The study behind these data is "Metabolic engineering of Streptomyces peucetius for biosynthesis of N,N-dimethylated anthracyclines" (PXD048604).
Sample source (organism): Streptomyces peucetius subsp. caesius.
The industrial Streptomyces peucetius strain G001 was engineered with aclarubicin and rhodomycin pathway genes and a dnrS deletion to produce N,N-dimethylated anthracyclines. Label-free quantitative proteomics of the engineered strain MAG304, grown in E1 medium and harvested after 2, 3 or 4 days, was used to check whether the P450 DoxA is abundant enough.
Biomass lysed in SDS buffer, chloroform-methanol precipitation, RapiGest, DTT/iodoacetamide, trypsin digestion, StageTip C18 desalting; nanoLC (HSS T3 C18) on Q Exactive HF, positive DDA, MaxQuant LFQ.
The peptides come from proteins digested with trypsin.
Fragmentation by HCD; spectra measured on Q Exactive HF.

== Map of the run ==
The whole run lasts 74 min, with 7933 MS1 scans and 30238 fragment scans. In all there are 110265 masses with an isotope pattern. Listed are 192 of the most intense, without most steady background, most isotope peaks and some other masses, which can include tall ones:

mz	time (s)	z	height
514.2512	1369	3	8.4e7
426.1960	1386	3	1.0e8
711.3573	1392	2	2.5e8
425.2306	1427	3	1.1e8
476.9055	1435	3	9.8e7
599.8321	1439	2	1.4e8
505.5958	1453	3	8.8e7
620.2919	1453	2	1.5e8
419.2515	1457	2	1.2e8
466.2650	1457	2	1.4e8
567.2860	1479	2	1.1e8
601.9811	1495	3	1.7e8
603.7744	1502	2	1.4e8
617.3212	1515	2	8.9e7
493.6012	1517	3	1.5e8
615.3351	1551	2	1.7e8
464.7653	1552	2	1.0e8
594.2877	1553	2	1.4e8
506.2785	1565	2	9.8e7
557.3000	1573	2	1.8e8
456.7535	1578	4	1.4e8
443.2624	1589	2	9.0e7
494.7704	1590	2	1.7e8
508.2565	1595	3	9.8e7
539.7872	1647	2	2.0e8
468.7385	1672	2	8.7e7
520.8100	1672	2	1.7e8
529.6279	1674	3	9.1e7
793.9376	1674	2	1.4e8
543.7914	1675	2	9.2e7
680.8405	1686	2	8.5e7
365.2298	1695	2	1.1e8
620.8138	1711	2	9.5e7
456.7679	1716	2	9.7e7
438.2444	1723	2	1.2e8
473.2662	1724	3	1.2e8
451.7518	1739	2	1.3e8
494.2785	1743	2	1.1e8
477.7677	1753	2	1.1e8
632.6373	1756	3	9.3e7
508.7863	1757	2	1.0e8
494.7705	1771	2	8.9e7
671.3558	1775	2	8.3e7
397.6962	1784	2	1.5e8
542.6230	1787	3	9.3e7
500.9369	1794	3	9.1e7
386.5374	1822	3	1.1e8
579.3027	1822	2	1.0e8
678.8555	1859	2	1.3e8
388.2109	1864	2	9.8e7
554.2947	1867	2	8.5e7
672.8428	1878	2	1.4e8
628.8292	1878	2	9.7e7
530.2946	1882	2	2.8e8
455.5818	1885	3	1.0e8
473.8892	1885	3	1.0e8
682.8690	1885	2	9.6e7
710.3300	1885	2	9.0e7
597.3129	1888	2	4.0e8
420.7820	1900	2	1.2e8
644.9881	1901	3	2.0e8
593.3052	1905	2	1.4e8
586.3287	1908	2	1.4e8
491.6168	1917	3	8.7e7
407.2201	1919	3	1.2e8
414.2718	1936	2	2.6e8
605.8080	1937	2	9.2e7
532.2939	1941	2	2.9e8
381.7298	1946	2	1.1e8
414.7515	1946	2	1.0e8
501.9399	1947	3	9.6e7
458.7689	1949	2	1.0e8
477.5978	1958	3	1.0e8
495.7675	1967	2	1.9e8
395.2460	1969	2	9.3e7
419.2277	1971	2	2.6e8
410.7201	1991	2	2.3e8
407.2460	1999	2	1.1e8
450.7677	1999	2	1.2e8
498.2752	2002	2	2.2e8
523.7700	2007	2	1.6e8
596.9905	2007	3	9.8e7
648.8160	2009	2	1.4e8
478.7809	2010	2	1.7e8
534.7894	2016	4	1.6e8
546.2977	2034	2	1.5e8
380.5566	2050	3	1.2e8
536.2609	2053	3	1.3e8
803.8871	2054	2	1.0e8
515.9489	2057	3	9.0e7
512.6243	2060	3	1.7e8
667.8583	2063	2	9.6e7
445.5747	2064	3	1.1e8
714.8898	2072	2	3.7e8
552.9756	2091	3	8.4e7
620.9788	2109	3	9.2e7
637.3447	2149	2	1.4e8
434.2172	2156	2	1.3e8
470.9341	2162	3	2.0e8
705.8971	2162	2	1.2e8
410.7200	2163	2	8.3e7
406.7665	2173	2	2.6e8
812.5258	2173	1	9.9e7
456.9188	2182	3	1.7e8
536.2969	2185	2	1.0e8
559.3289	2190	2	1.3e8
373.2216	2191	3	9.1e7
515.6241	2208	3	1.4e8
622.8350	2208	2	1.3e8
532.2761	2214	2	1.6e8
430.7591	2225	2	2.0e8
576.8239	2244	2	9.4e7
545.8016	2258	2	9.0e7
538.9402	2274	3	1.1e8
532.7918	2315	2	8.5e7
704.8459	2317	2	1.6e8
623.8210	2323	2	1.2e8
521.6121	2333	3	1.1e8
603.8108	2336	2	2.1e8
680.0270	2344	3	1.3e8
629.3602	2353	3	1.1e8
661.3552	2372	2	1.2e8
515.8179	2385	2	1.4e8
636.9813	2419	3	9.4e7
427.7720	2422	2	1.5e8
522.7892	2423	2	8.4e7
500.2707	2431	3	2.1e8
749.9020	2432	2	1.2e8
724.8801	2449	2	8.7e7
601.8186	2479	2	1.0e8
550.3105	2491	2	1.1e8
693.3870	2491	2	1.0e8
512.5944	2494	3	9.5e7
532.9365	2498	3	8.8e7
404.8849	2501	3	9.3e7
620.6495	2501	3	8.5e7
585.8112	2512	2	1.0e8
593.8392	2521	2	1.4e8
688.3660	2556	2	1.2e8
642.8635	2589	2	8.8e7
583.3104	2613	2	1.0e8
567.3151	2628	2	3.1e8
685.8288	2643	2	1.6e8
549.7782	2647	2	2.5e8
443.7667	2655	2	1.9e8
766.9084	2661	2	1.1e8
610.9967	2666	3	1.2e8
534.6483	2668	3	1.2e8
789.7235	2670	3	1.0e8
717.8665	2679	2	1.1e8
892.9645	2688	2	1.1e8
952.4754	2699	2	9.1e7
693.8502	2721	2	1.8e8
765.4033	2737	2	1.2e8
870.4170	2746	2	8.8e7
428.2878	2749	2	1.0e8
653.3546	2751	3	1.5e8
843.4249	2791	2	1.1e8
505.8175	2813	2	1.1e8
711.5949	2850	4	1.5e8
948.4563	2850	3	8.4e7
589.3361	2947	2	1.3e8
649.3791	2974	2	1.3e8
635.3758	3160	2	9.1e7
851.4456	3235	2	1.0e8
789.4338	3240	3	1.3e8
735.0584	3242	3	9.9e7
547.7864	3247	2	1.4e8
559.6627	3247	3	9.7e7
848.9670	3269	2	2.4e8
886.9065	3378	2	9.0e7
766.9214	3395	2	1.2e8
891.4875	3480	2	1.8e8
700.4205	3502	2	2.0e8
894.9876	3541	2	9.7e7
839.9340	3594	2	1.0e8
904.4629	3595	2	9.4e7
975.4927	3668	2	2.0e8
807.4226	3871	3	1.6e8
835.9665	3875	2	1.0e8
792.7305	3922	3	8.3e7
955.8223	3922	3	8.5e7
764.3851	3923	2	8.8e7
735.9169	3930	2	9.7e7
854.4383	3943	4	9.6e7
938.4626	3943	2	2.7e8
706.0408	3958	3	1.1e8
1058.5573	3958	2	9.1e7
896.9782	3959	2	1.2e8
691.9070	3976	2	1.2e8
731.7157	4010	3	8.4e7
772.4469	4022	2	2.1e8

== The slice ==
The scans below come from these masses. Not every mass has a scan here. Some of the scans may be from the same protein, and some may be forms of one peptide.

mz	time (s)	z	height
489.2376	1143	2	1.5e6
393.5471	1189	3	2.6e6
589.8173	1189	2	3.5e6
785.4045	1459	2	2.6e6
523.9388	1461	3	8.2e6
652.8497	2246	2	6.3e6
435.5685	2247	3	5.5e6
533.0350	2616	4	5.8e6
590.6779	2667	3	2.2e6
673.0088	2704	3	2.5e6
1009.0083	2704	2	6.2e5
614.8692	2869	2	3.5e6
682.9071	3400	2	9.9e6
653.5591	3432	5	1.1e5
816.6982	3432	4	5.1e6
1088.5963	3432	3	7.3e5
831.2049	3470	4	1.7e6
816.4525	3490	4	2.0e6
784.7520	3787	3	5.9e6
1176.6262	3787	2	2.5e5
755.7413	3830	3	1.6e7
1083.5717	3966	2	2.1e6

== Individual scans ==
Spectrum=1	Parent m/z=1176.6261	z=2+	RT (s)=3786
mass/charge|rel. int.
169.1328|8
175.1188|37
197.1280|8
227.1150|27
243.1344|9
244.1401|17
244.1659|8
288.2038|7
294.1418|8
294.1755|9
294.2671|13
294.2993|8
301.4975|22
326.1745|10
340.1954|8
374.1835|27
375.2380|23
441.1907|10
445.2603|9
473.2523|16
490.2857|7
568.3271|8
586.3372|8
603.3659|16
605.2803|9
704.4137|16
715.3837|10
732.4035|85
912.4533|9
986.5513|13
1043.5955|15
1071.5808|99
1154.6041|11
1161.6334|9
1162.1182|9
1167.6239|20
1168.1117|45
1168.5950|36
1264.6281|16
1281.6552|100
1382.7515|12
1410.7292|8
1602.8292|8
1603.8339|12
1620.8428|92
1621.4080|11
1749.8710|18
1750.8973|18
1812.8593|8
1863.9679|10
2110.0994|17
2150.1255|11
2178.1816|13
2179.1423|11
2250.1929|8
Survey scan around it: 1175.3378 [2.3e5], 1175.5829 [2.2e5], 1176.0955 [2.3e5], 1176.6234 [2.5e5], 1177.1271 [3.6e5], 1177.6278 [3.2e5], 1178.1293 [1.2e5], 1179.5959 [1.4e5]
Candidate: SRFVIEPLEPGFGYTLGNSLR
Est. probability: 0.99
From: DNA-directed RNA polymerase subunit alpha (rpoA, A0ABY6IA33)
Fragment matches: y1 at 175.1188, b2-NH3 at 227.1150, internal-IE at 243.1344, b2 at 244.1401, y2 at 288.2038, b3-NH3 at 374.1835, y3 at 375.2380, b4-NH3 at 473.2523, b4 at 490.2857, b5-NH3 at 586.3372, b5 at 603.3659, a6 at 704.4137, b13++ at 715.3837, b6 at 732.4035, a9 at 1043.5955, b9 at 1071.5808, p-H2O++ at 1167.6239, p-NH3++ at 1168.1117, y12-NH3 at 1264.6281, y12 at 1281.6552, y13 at 1410.7292, y15-H2O at 1602.8292, y15-NH3 at 1603.8339, y15 at 1620.8428, y16 at 1749.8710, b17 at 1863.9679

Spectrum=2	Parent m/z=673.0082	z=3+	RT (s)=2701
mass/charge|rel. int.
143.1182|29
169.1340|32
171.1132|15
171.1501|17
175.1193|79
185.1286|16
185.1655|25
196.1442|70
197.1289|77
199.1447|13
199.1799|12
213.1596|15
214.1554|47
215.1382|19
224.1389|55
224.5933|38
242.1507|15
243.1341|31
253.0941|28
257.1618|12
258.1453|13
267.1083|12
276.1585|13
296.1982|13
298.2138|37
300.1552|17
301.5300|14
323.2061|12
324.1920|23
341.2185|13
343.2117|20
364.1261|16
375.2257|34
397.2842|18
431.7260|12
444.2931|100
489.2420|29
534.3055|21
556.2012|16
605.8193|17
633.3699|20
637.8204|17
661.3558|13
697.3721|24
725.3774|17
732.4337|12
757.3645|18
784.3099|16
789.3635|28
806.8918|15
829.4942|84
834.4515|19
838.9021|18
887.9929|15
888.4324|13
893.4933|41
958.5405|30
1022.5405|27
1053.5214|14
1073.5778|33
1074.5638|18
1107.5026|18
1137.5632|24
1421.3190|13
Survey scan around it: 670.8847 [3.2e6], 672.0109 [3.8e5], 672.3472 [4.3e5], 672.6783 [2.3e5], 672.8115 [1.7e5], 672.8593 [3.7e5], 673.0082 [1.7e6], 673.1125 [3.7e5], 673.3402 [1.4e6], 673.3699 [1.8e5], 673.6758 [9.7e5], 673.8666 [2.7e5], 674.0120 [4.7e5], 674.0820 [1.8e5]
Candidate: QLVVSSEHDEPVVM(ox)YLR
Est. probability: 0.99
From: DNA-directed RNA polymerase subunit alpha (rpoA, A0ABY6IA33)
Fragment matches: y1 at 175.1193, a2 at 214.1554, b2-H2O at 224.1389, b2 at 242.1507, internal-PVV at 296.1982, b3-H2O at 323.2061, b3-NH3 at 324.1920, b3 at 341.2185, b8-H2O++ at 431.7260, b9-H2O++ at 489.2420, y4-CH4SO at 534.3055, y10-CH4SO++ at 605.8193, y5-CH4SO at 633.3699, y10++ at 637.8204, y5 at 697.3721, b7-H2O at 725.3774, y13-CH4SO++ at 757.3645, y13++ at 789.3635, y7-CH4SO at 829.4942, y14++ at 838.9021, y15++ at 888.4324, y7 at 893.4933, y8-CH4SO at 958.5405, y8 at 1022.5405, b10-NH3 at 1107.5026, y9 at 1137.5632

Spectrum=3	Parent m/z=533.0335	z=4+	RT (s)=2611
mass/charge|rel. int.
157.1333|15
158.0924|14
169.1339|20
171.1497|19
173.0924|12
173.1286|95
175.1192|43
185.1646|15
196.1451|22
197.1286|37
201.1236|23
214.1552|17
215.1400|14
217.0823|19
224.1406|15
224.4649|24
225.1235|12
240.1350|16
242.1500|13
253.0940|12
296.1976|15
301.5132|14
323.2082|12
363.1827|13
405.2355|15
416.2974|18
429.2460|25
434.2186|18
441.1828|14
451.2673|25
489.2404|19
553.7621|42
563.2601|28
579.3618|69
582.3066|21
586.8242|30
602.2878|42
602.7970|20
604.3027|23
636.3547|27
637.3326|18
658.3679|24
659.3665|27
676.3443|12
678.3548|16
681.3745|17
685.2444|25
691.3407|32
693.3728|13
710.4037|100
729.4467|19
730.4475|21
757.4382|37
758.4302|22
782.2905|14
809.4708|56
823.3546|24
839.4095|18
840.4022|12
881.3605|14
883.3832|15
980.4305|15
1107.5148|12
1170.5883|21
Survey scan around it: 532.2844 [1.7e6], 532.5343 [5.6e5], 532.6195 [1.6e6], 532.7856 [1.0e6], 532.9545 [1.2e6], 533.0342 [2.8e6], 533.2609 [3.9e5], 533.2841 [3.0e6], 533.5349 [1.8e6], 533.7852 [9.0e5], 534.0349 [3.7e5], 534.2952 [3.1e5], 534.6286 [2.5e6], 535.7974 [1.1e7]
Candidate: QLVVSSEHDEPVVMYLRK
Est. probability: 0.90
From: DNA-directed RNA polymerase subunit alpha (rpoA, A0ABY6IA33)
Fragment matches: a2 at 214.1552, b2-H2O at 224.1406, b2-NH3 at 225.1235, b2 at 242.1500, internal-PVV at 296.1976, b3-H2O at 323.2082, y6++ at 405.2355, y3 at 416.2974, b9-H2O++ at 489.2404, b10-H2O++ at 553.7621, y4 at 579.3618, b11-H2O++ at 602.2878, y5-NH3 at 693.3728, y5 at 710.4037, y6 at 809.4708

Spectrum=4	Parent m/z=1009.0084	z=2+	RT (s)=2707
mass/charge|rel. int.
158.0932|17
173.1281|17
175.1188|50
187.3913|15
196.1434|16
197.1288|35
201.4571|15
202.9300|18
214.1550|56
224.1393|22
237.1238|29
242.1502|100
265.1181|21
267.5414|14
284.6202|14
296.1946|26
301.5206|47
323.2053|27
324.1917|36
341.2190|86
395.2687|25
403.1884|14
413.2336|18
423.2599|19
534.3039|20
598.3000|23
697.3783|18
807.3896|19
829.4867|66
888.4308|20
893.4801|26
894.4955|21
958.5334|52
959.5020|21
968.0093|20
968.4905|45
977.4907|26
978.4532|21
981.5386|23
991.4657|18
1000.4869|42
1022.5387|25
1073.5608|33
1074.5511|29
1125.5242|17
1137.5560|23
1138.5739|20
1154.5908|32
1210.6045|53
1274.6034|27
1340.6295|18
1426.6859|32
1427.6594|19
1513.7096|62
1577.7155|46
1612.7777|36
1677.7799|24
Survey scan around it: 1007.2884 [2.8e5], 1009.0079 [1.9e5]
The same neutral mass as scan 2, in a different charge state and at about the same time. Shared peaks include that scan's b2, b3, y1, y5, y7, y8, y9 and y15++.
Candidate: QLVVSSEHDEPVVM(ox)YLR
Est. probability: 0.99
From: DNA-directed RNA polymerase subunit alpha (rpoA, A0ABY6IA33)
Fragment matches: y1-NH3 at 158.0932, y1 at 175.1188, a2 at 214.1550, b2-H2O at 224.1393, b2 at 242.1502, internal-PVV at 296.1946, b3-H2O at 323.2053, b3-NH3 at 324.1917, b3 at 341.2190, b4-NH3 at 423.2599, y4-CH4SO at 534.3039, y4 at 598.3000, y5 at 697.3783, y7-CH4SO at 829.4867, y15++ at 888.4308, y7 at 893.4801, y8-CH4SO at 958.5334, b9-NH3 at 978.4532, p-NH3++ at 1000.4869, y8 at 1022.5387, y9-CH4SO at 1073.5608, y9 at 1137.5560, y10 at 1274.6034, y12-CH4SO at 1426.6859, y13 at 1577.7155

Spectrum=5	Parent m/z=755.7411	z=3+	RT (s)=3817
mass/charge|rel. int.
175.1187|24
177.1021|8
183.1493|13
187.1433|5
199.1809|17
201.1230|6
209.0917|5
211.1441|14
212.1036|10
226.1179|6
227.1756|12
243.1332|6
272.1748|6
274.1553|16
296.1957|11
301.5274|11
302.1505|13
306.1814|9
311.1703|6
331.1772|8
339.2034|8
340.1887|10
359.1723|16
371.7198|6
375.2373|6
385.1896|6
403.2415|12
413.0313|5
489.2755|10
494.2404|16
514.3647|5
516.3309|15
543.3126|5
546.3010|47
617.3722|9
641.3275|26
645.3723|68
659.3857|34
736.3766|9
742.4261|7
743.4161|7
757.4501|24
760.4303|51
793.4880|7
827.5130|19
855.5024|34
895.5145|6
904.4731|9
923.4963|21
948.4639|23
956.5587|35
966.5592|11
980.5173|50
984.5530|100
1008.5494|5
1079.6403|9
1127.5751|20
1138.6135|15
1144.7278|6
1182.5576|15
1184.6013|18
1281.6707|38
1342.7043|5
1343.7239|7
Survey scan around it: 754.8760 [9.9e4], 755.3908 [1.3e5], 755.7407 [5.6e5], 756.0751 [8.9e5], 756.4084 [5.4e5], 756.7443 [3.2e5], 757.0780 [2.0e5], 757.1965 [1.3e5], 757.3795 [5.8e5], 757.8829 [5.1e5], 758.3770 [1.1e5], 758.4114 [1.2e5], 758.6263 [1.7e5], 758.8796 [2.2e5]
Compared with scan 1, the neutral mass is about 87.04 Da lighter. The peaks in common include that scan's y1, y3 and y12. Shifted by that mass: that scan's b4 to 403.2415 (b3 here), b5 to 516.3309 (b4 here), b6 to 645.3723 (b5 here), b9 to 984.5530 (b8 here).
Candidate: RFVIEPLEPGFGYTLGNSLR
Est. probability: 0.99
From: DNA-directed RNA polymerase subunit alpha (rpoA, A0ABY6IA33)
Fragment matches: y1 at 175.1187, internal-PL-CO at 183.1493, internal-SL at 201.1230, internal-PL at 211.1441, internal-IE at 243.1332, internal-PGF at 302.1505, internal-IEP at 340.1887, internal-PGFG at 359.1723, b6++ at 371.7198, y3 at 375.2373, b3 at 403.2415, y4 at 489.2755, b4 at 516.3309, y5 at 546.3010, y12++ at 641.3275, b5 at 645.3723, y6 at 659.3857, b6 at 742.4261, y7-NH3 at 743.4161, y7 at 760.4303, a7 at 827.5130, b7 at 855.5024, y8 at 923.4963, a8 at 956.5587, b8-H2O at 966.5592, y9 at 980.5173, b8 at 984.5530, y10 at 1127.5751, b10 at 1138.6135, y11 at 1184.6013, y12 at 1281.6707, b12 at 1342.7043

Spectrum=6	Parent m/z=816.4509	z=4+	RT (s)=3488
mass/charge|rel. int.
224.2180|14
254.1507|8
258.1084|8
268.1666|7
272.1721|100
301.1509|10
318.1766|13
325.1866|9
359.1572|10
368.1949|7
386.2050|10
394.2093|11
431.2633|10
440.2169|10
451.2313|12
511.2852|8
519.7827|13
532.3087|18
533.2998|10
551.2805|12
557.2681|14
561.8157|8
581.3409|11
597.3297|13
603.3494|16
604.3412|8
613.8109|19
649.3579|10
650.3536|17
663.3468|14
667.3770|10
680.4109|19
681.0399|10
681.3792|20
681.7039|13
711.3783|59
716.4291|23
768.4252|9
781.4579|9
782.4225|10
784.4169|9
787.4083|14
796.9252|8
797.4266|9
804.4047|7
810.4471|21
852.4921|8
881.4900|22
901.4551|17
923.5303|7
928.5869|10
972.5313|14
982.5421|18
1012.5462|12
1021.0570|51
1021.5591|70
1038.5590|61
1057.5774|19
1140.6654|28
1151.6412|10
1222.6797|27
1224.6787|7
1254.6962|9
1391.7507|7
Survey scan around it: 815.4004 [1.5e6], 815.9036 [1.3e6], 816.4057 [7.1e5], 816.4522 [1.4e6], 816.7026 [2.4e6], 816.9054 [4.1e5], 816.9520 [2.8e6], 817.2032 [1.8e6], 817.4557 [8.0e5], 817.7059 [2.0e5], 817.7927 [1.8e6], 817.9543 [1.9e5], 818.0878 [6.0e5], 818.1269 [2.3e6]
Candidate: KQGPGLVTAADIAPPAGVEVHNPDLVLATLNGK
Est. probability: 0.99
From: DNA-directed RNA polymerase subunit alpha (rpoA, A0ABY6IA33)
Fragment matches: internal-AAD at 258.1084, internal-PGL at 268.1666, y3-NH3 at 301.1509, y3 at 318.1766, internal-GPGL at 325.1866, internal-TAAD at 359.1572, internal-TLNG at 386.2050, b4-NH3 at 394.2093, y4 at 431.2633, internal-NPDL at 440.2169, b5-NH3 at 451.2313, b11++ at 519.7827, y5 at 532.3087, internal-PPAGVE at 551.2805, b6 at 581.3409, y6 at 603.3494, b7 at 680.4109, y20+++ at 681.0399, y20+++ M+1 at 681.3792, y7 at 716.4291, b8 at 781.4579, y15++ at 810.4471, b9 at 852.4921, b10 at 923.5303, y9 at 928.5869, y19++ at 972.5313, b30+++ at 982.5421, y20-NH3++ at 1012.5462, y20++ at 1021.0570, y20++ M+1 at 1021.5591, b11 at 1038.5590, y11 at 1140.6654, b12 at 1151.6412, b13 at 1222.6797, y12 at 1254.6962, y13 at 1391.7507

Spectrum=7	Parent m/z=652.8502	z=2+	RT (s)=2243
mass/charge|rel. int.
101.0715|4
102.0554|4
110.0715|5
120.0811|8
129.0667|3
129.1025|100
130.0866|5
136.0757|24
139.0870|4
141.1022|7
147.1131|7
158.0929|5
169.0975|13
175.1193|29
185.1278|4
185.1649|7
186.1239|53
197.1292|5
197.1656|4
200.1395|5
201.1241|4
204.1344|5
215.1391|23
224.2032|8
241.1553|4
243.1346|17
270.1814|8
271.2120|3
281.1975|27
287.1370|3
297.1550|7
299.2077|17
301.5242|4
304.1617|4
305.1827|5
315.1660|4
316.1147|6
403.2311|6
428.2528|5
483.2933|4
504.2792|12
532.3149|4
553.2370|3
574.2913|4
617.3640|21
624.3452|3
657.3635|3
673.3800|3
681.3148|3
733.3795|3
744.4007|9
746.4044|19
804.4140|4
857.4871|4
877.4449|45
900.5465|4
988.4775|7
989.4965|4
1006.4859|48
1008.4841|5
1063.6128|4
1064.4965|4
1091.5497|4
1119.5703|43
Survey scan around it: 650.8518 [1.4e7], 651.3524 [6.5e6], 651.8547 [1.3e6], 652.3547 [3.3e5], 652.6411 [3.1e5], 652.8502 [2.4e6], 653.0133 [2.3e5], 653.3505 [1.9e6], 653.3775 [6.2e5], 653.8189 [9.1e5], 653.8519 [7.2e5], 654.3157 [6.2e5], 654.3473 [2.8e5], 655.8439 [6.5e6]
Candidate: GKLEMELTVER
Est. probability: 0.99
From: DNA-directed RNA polymerase subunit alpha (rpoA, A0ABY6IA33)
Fragment matches: Imm-E at 102.0554, y1-NH3 at 158.0929, b2-NH3 at 169.0975, y1 at 175.1193, b2 at 186.1239, internal-LT-H2O at 197.1292, internal-TV at 201.1241, internal-LT at 215.1391, internal-LE at 243.1346, a3 at 271.2120, b3-H2O at 281.1975, y2-NH3 at 287.1370, b3 at 299.2077, y2 at 304.1617, y3 at 403.2311, b4 at 428.2528, y4 at 504.2792, y5 at 617.3640, y10++ at 624.3452, y6 at 746.4044, y7 at 877.4449, y8-H2O at 988.4775, y8 at 1006.4859, y9 at 1119.5703

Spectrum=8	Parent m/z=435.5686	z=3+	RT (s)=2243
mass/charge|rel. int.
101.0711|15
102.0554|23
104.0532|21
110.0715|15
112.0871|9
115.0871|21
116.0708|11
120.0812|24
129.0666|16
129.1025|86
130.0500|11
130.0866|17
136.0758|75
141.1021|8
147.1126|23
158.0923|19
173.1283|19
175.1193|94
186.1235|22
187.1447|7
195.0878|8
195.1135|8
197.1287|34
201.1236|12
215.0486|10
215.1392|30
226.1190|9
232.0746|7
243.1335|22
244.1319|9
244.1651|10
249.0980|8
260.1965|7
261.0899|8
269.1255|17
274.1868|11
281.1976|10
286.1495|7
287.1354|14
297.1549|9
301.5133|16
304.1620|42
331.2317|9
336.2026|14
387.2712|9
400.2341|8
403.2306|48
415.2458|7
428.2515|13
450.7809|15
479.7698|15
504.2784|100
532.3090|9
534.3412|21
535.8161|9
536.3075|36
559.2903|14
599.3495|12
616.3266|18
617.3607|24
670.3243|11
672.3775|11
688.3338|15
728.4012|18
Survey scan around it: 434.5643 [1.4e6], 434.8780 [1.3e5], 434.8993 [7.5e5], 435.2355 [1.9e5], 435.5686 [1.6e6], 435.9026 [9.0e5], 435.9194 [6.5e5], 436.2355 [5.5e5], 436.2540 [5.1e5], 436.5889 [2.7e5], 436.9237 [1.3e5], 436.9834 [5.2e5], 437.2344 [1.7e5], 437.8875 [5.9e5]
Same neutral mass as scan 7, in a different charge state and at about the same time. The peaks in common include that scan's b2, b4, y1, y2, y3, y4 and y5.
Candidate: GKLEMELTVER
Est. probability: 0.99
From: DNA-directed RNA polymerase subunit alpha (rpoA, A0ABY6IA33)
Fragment matches: Imm-E at 102.0554, Imm-M at 104.0532, Imm-R-NH3 at 112.0871, b3-H2O++ at 141.1021, y1-NH3 at 158.0923, y1 at 175.1193, b2 at 186.1235, y4-NH3++ at 244.1319, b3-H2O at 281.1976, y2-H2O at 286.1495, y2-NH3 at 287.1354, y2 at 304.1620, y3 at 403.2306, b4 at 428.2515, y4 at 504.2784, b5 at 559.2903, y5-H2O at 599.3495, y5 at 617.3607, b6-H2O at 670.3243, b6 at 688.3338, y6-H2O at 728.4012

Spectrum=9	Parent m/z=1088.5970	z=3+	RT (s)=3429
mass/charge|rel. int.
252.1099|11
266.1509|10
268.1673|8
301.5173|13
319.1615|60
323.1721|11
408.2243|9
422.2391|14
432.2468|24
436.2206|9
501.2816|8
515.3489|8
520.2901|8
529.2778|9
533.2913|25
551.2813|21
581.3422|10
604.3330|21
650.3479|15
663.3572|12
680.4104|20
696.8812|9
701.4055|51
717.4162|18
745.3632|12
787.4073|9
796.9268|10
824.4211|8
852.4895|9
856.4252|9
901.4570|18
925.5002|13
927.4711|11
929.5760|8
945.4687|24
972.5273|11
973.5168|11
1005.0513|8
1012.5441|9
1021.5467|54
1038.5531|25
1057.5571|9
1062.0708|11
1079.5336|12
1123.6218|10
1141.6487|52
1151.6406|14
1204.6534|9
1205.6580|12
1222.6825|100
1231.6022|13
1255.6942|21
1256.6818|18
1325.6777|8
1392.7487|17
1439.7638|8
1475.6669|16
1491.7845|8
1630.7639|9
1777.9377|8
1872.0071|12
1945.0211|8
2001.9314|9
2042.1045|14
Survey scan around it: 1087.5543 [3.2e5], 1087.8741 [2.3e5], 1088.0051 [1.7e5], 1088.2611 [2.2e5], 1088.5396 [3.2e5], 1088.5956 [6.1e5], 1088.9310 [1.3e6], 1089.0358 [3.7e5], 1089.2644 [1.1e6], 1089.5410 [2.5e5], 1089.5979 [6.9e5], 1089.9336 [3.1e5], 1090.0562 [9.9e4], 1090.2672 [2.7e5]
Compared with scan 6, the neutral mass is about 0.99 Da heavier. Recurring here: that scan's b6, b7, b9, b11, b12 and b13. Shifted by that mass: scan 6's y4 to 432.2468, y5 to 533.2913, y6 to 604.3330, y7 to 717.4162, y9 to 929.5760.
Candidate: KQGPGLVTAADIAPPAGVEVHNPDLVLATLN(deam)GK
Est. probability: 0.90
From: DNA-directed RNA polymerase subunit alpha (rpoA, A0ABY6IA33)
Fragment matches: internal-HN at 252.1099, internal-APP at 266.1509, internal-PGL at 268.1673, y3 at 319.1615, internal-PPAG at 323.1721, internal-PPAGV at 422.2391, y4 at 432.2468, y5 at 533.2913, internal-PPAGVE at 551.2813, b6 at 581.3422, y6 at 604.3330, b7 at 680.4104, y13++ at 696.8812, y7 at 717.4162, b9 at 852.4895, y9 at 929.5760, b21++ at 1005.0513, y20-H2O++ at 1012.5441, y20++ at 1021.5467, b11 at 1038.5531, b22++ at 1062.0708, y11-H2O at 1123.6218, y11 at 1141.6487, b12 at 1151.6406, b13-H2O at 1204.6534, b13-NH3 at 1205.6580, b13 at 1222.6825, y12 at 1255.6942, y13 at 1392.7487, b20 at 1872.0071, y19 at 1945.0211, y20 at 2042.1045

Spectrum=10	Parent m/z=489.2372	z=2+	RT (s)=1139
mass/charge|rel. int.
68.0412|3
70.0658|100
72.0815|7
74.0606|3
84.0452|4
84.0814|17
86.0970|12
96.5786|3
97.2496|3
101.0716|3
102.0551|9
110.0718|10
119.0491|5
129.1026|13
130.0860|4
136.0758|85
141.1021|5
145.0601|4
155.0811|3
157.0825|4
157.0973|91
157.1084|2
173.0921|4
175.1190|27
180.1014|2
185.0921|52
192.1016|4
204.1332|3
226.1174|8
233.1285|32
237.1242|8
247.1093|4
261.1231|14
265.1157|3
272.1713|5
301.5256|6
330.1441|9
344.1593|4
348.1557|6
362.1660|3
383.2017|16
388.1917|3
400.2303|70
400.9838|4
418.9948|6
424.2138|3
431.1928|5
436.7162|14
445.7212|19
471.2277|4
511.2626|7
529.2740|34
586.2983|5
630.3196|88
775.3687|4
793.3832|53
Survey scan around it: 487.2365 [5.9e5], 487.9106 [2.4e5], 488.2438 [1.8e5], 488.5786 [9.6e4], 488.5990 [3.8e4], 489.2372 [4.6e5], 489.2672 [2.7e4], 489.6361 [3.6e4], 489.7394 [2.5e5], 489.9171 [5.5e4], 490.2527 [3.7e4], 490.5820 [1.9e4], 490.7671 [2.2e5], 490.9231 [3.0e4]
Candidate: SPYTEPQR
Est. probability: 0.99
Fragment matches: Imm-P at 70.0658, Imm-T at 74.0606, Imm-E-H2O at 84.0452, Imm-Q at 101.0716, Imm-E at 102.0551, Imm-Y at 136.0758, a2 at 157.0973, y1-H2O at 157.1084, y1 at 175.1190, b2 at 185.0921, internal-PQ at 226.1174, internal-PY-CO at 233.1285, internal-PY at 261.1231, b3-H2O at 330.1441, b3 at 348.1557, y3-NH3 at 383.2017, y6-H2O++ at 388.1917, y3 at 400.2303, b4-H2O at 431.1928, y7-H2O++ at 436.7162, y7++ at 445.7212, y4-H2O at 511.2626, y4 at 529.2740, y5 at 630.3196, y6-H2O at 775.3687, y6 at 793.3832

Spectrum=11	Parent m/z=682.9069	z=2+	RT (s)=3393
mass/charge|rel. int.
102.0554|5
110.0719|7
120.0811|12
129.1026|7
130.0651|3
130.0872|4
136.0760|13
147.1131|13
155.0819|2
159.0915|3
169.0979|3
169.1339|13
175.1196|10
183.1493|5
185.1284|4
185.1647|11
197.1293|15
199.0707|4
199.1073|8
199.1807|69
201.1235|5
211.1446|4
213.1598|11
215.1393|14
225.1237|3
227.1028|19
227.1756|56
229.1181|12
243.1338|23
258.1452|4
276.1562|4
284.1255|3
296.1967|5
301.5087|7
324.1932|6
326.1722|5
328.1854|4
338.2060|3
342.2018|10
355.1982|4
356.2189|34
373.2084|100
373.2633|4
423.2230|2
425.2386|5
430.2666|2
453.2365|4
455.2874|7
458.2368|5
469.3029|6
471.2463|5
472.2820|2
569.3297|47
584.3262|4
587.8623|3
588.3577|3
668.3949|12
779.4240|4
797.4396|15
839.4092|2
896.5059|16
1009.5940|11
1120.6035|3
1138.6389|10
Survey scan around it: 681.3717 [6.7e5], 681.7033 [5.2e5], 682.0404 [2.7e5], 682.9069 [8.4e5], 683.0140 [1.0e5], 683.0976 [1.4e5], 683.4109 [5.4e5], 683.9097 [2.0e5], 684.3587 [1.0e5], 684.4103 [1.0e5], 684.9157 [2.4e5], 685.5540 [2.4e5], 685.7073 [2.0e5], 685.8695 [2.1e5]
Candidate: LLELVEVPVPEK
Est. probability: 0.99
Fragment matches: Imm-E at 102.0554, y1-H2O at 129.1026, y1-NH3 at 130.0872, y1 at 147.1131, internal-VP-CO at 169.1339, internal-LV-CO at 185.1647, internal-VP at 197.1293, internal-PE-CO at 199.1073, a2 at 199.1807, internal-VE-CO at 201.1235, internal-LV at 213.1598, internal-LE-CO at 215.1393, internal-LE-H2O at 225.1237, internal-PE at 227.1028, b2 at 227.1756, internal-VE at 229.1181, internal-LE at 243.1338, y2-H2O at 258.1452, y2 at 276.1562, internal-VPV at 296.1967, internal-ELV-H2O at 324.1932, internal-EVP at 326.1722, internal-VEV at 328.1854, b3-H2O at 338.2060, internal-ELV at 342.2018, y3-H2O at 355.1982, b3 at 356.2189, y3 at 373.2084, internal-PVPE at 423.2230, internal-VEVP at 425.2386, internal-LELV at 455.2874, b4 at 469.3029, internal-ELVE at 471.2463, y4 at 472.2820, y5 at 569.3297, y6 at 668.3949, y7-H2O at 779.4240, y7 at 797.4396, y8 at 896.5059, y9 at 1009.5940, y10 at 1138.6389

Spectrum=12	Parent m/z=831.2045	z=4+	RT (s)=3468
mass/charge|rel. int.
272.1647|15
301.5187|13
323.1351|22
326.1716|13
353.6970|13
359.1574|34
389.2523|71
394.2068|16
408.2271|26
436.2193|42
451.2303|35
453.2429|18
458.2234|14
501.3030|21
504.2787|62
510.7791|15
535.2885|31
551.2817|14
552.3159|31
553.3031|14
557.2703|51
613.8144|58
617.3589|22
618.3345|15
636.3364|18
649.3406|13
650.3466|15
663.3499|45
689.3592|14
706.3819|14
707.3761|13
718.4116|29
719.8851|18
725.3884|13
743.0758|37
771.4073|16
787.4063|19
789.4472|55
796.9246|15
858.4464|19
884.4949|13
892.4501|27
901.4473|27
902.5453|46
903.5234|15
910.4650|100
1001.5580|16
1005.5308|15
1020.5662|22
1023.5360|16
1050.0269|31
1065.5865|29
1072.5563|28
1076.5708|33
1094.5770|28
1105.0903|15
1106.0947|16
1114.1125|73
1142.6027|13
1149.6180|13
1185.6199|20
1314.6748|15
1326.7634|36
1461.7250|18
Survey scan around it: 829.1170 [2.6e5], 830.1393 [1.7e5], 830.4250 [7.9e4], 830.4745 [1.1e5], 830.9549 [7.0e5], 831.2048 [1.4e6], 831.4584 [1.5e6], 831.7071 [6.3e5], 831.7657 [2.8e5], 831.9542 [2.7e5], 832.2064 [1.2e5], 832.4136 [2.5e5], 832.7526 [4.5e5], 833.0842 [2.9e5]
Candidate: QGPGLVTAADIAPPAGVEVHNPDLVLATLN(deam)GKGK at M+1
Est. probability: 0.90
From: DNA-directed RNA polymerase subunit alpha (rpoA, A0ABY6IA33)
Fragment matches: y9+++ at 301.5187, b4-NH3 at 323.1351, internal-PDL at 326.1716, internal-TAAD at 359.1574, y4 at 389.2523, b5-NH3 at 436.2193, b5 at 453.2429, y10++ at 501.3030, y5 at 504.2787, b6-NH3 at 535.2885, internal-PPAGVE at 551.2817, b6 at 552.3159, internal-PAGVEV at 553.3031, y6 at 617.3589, b7-NH3 at 636.3364, b8-H2O at 706.3819, b8-NH3 at 707.3761, y7 at 718.4116, y22+++ at 743.0758, y8 at 789.4472, b10-H2O at 892.4501, y9 at 902.5453, b10 at 910.4650, b11-H2O at 1005.5308, b11 at 1023.5360, y21++ at 1065.5865, b12-H2O at 1076.5708, b12 at 1094.5770, y22-H2O++ at 1105.0903, y22++ at 1114.1125, y23++ at 1149.6180, y13 at 1326.7634

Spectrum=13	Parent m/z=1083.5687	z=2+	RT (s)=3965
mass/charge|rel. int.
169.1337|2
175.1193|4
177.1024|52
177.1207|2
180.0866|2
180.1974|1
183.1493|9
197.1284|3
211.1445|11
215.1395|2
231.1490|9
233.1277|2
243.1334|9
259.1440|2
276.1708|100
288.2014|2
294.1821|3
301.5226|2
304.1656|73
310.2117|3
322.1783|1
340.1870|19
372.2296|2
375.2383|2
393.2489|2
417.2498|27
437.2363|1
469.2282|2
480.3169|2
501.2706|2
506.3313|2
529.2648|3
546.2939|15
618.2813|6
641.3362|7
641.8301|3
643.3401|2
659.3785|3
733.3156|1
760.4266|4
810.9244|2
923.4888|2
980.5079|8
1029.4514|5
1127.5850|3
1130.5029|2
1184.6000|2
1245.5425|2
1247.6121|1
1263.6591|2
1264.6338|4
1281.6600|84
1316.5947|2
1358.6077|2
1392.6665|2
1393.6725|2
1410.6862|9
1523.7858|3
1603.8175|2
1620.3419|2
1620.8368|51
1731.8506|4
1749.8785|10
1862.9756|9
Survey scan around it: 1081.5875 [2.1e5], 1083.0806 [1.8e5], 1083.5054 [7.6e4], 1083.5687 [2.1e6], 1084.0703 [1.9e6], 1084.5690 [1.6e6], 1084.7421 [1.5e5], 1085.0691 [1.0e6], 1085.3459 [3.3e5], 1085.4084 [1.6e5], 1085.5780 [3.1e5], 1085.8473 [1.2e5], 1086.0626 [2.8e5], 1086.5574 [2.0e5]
Against scan 5, this peptide measures about 99.08 Da lighter. Recurring here: scan 5's y6, y7, y8, y9, y10, y11, y12 and y12++. Moved by the same mass: scan 5's b3 to 304.1656 (b2 here), b4 to 417.2498 (b3 here), b5 to 546.2939 (b4 here), b6 to 643.3401 (b5 here).
Candidate: (cam)-FVIEPLEPGFGYTLGNSLR
Est. probability: 0.75
From: DNA-directed RNA polymerase subunit alpha (rpoA, A0ABY6IA33), if the peptide is right
Fragment matches: y1 at 175.1193, a1 at 177.1024, internal-PL-CO at 183.1493, internal-TL-H2O at 197.1284, internal-PL at 211.1445, internal-TL at 215.1395, internal-IE at 243.1334, a2 at 276.1708, y2 at 288.2014, b2 at 304.1656, internal-IEP-H2O at 322.1783, internal-IEP at 340.1870, y3 at 375.2383, b3 at 417.2498, internal-PLEP at 437.2363, internal-EPLE at 469.2282, y5-NH3 at 529.2648, b4 at 546.2939, y12++ at 641.3362, b5 at 643.3401, y6 at 659.3785, y7 at 760.4266, y15++ at 810.9244, y8 at 923.4888, y9 at 980.5079, y10 at 1127.5850, y11 at 1184.6000, y12-H2O at 1263.6591, y12-NH3 at 1264.6338, y12 at 1281.6600, y13-H2O at 1392.6665, y13-NH3 at 1393.6725, y13 at 1410.6862, y14 at 1523.7858, y15-NH3 at 1603.8175, b14 at 1620.8368, y16-H2O at 1731.8506, y16 at 1749.8785, y17 at 1862.9756

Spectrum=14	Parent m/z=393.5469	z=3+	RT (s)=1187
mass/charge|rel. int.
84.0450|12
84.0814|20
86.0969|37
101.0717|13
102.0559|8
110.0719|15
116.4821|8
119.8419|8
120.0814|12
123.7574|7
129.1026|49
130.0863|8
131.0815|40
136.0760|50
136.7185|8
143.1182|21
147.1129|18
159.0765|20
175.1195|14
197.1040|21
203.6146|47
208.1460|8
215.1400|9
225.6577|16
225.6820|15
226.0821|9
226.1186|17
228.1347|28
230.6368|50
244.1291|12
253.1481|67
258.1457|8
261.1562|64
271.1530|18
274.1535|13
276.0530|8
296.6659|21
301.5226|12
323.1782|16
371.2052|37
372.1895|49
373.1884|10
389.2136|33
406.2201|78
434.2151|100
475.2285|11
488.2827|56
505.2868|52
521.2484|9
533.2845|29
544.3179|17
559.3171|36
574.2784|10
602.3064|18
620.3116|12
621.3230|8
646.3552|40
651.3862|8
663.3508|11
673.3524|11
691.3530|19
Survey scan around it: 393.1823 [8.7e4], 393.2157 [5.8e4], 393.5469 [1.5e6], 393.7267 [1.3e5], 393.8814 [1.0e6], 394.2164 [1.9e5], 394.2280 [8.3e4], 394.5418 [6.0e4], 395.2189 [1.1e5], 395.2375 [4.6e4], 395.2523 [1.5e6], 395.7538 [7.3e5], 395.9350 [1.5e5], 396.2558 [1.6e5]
Candidate: GRGYVSAVQNK
Est. probability: 0.99
From: DNA-directed RNA polymerase subunit alpha (rpoA, A0ABY6IA33)
Fragment matches: Imm-Q-NH3 at 84.0450, Imm-K-NH3 at 84.0814, Imm-Q at 101.0717, y1-H2O at 129.1026, y1-NH3 at 130.0863, y2++ at 131.0815, Imm-Y at 136.0760, y1 at 147.1129, internal-SA at 159.0765, b2-NH3 at 197.1040, internal-VQ at 228.1347, y2-NH3 at 244.1291, internal-VSA at 258.1457, y2 at 261.1562, b3 at 271.1530, y3-H2O at 371.2052, y3-NH3 at 372.1895, y3 at 389.2136, a4 at 406.2201, b4 at 434.2151, y4 at 488.2827, a5 at 505.2868, b5 at 533.2845, y5 at 559.3171, b6-H2O at 602.3064, b6 at 620.3116, y6 at 646.3552, b7 at 691.3530

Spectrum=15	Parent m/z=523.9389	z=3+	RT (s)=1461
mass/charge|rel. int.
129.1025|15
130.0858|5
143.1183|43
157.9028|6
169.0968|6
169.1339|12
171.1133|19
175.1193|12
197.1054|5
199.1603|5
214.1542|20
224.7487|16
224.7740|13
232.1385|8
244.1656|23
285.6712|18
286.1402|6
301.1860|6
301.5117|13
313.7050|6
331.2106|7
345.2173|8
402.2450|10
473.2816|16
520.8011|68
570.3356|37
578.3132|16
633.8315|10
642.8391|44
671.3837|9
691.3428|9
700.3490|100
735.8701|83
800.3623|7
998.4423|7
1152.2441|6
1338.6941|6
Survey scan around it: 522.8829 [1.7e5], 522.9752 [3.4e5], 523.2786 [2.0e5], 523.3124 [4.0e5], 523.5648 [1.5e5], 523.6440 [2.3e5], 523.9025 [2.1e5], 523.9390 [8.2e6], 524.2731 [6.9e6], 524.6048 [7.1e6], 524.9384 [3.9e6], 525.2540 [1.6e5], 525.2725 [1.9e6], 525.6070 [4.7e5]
Candidate: VADEDGRGVTPAAVGR
Est. probability: 0.99
Fragment matches: a2 at 143.1183, internal-PA at 169.0968, b2 at 171.1133, y1 at 175.1193, y2 at 232.1385, y6++ at 285.6712, b3 at 286.1402, y3 at 331.2106, y4 at 402.2450, y5 at 473.2816, y11++ at 520.8011, y6 at 570.3356, y12++ at 578.3132, y13-H2O++ at 633.8315, y13++ at 642.8391, y7 at 671.3837, y14-H2O++ at 691.3428, y14++ at 700.3490, y15++ at 735.8701, b8 at 800.3623

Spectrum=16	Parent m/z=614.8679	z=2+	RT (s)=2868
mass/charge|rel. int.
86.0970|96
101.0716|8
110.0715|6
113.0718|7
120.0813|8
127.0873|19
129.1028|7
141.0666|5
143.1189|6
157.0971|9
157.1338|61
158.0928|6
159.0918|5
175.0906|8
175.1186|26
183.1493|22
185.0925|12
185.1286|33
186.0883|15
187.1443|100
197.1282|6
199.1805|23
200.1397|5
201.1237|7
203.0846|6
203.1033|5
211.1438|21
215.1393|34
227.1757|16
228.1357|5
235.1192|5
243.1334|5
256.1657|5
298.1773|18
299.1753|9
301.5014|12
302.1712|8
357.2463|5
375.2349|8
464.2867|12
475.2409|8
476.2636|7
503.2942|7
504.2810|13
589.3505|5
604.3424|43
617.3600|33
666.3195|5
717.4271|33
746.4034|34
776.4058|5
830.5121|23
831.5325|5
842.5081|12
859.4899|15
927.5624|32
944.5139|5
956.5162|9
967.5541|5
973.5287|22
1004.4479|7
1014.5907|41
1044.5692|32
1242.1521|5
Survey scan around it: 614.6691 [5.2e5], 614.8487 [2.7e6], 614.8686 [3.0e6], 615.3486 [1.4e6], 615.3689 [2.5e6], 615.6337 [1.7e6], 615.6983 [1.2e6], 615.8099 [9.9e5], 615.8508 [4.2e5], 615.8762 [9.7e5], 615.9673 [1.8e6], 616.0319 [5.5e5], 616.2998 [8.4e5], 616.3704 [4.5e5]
Candidate: TISPLITTLNR
Est. probability: 0.99
Fragment matches: Imm-L/I at 86.0970, internal-SP-CO at 157.0971, y1-NH3 at 158.0928, y1 at 175.1186, internal-PL-CO at 183.1493, internal-SP at 185.0925, a2 at 187.1443, b2-H2O at 197.1282, internal-LI-CO at 199.1805, internal-LN-CO at 200.1397, internal-IS at 201.1237, internal-TT at 203.1033, internal-PL at 211.1438, b2 at 215.1393, internal-LI at 227.1757, internal-LN at 228.1357, internal-ISP at 298.1773, b3 at 302.1712, y8++ at 464.2867, y4 at 503.2942, y5 at 604.3424, y6 at 717.4271, y7 at 830.5121, y8 at 927.5624, y9 at 1014.5907

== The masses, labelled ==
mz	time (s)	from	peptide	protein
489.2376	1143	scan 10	SPYTEPQR	-
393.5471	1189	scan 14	GRGYVSAVQNK	rpoA
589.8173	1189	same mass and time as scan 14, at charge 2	GRGYVSAVQNK	rpoA
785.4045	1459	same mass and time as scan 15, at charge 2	VADEDGRGVTPAAVGR	-
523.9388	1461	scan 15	VADEDGRGVTPAAVGR	-
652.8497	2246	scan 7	GKLEMELTVER	rpoA
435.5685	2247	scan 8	GKLEMELTVER	rpoA
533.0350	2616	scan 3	QLVVSSEHDEPVVMYLRK	rpoA
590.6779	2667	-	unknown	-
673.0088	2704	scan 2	QLVVSSEHDEPVVM(ox)YLR	rpoA
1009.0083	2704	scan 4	QLVVSSEHDEPVVM(ox)YLR	rpoA
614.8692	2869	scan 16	TISPLITTLNR	-
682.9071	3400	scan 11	LLELVEVPVPEK	-
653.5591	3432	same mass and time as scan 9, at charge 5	KQGPGLVTAADIAPPAGVEVHNPDLVLATLN(deam)GK	rpoA
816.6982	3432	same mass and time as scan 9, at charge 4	KQGPGLVTAADIAPPAGVEVHNPDLVLATLN(deam)GK	rpoA
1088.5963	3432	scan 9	KQGPGLVTAADIAPPAGVEVHNPDLVLATLN(deam)GK	rpoA
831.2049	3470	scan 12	QGPGLVTAADIAPPAGVEVHNPDLVLATLN(deam)GKGK at M+1	rpoA
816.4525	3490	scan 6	KQGPGLVTAADIAPPAGVEVHNPDLVLATLNGK	rpoA
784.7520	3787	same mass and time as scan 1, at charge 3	SRFVIEPLEPGFGYTLGNSLR	rpoA
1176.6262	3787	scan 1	SRFVIEPLEPGFGYTLGNSLR	rpoA
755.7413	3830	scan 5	RFVIEPLEPGFGYTLGNSLR	rpoA
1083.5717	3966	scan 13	(cam)-FVIEPLEPGFGYTLGNSLR (uncertain)	rpoA, if the peptide is right

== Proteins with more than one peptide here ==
- Scans 1, 2, 3, 4, 5, 6, 7, 8, 9, 12 and 14: 8 peptides of DNA-directed RNA polymerase subunit alpha (rpoA, A0ABY6IA33). These scans cover residues 19-39 and 82-153 of its 340 residues. Scan 13 may belong here too.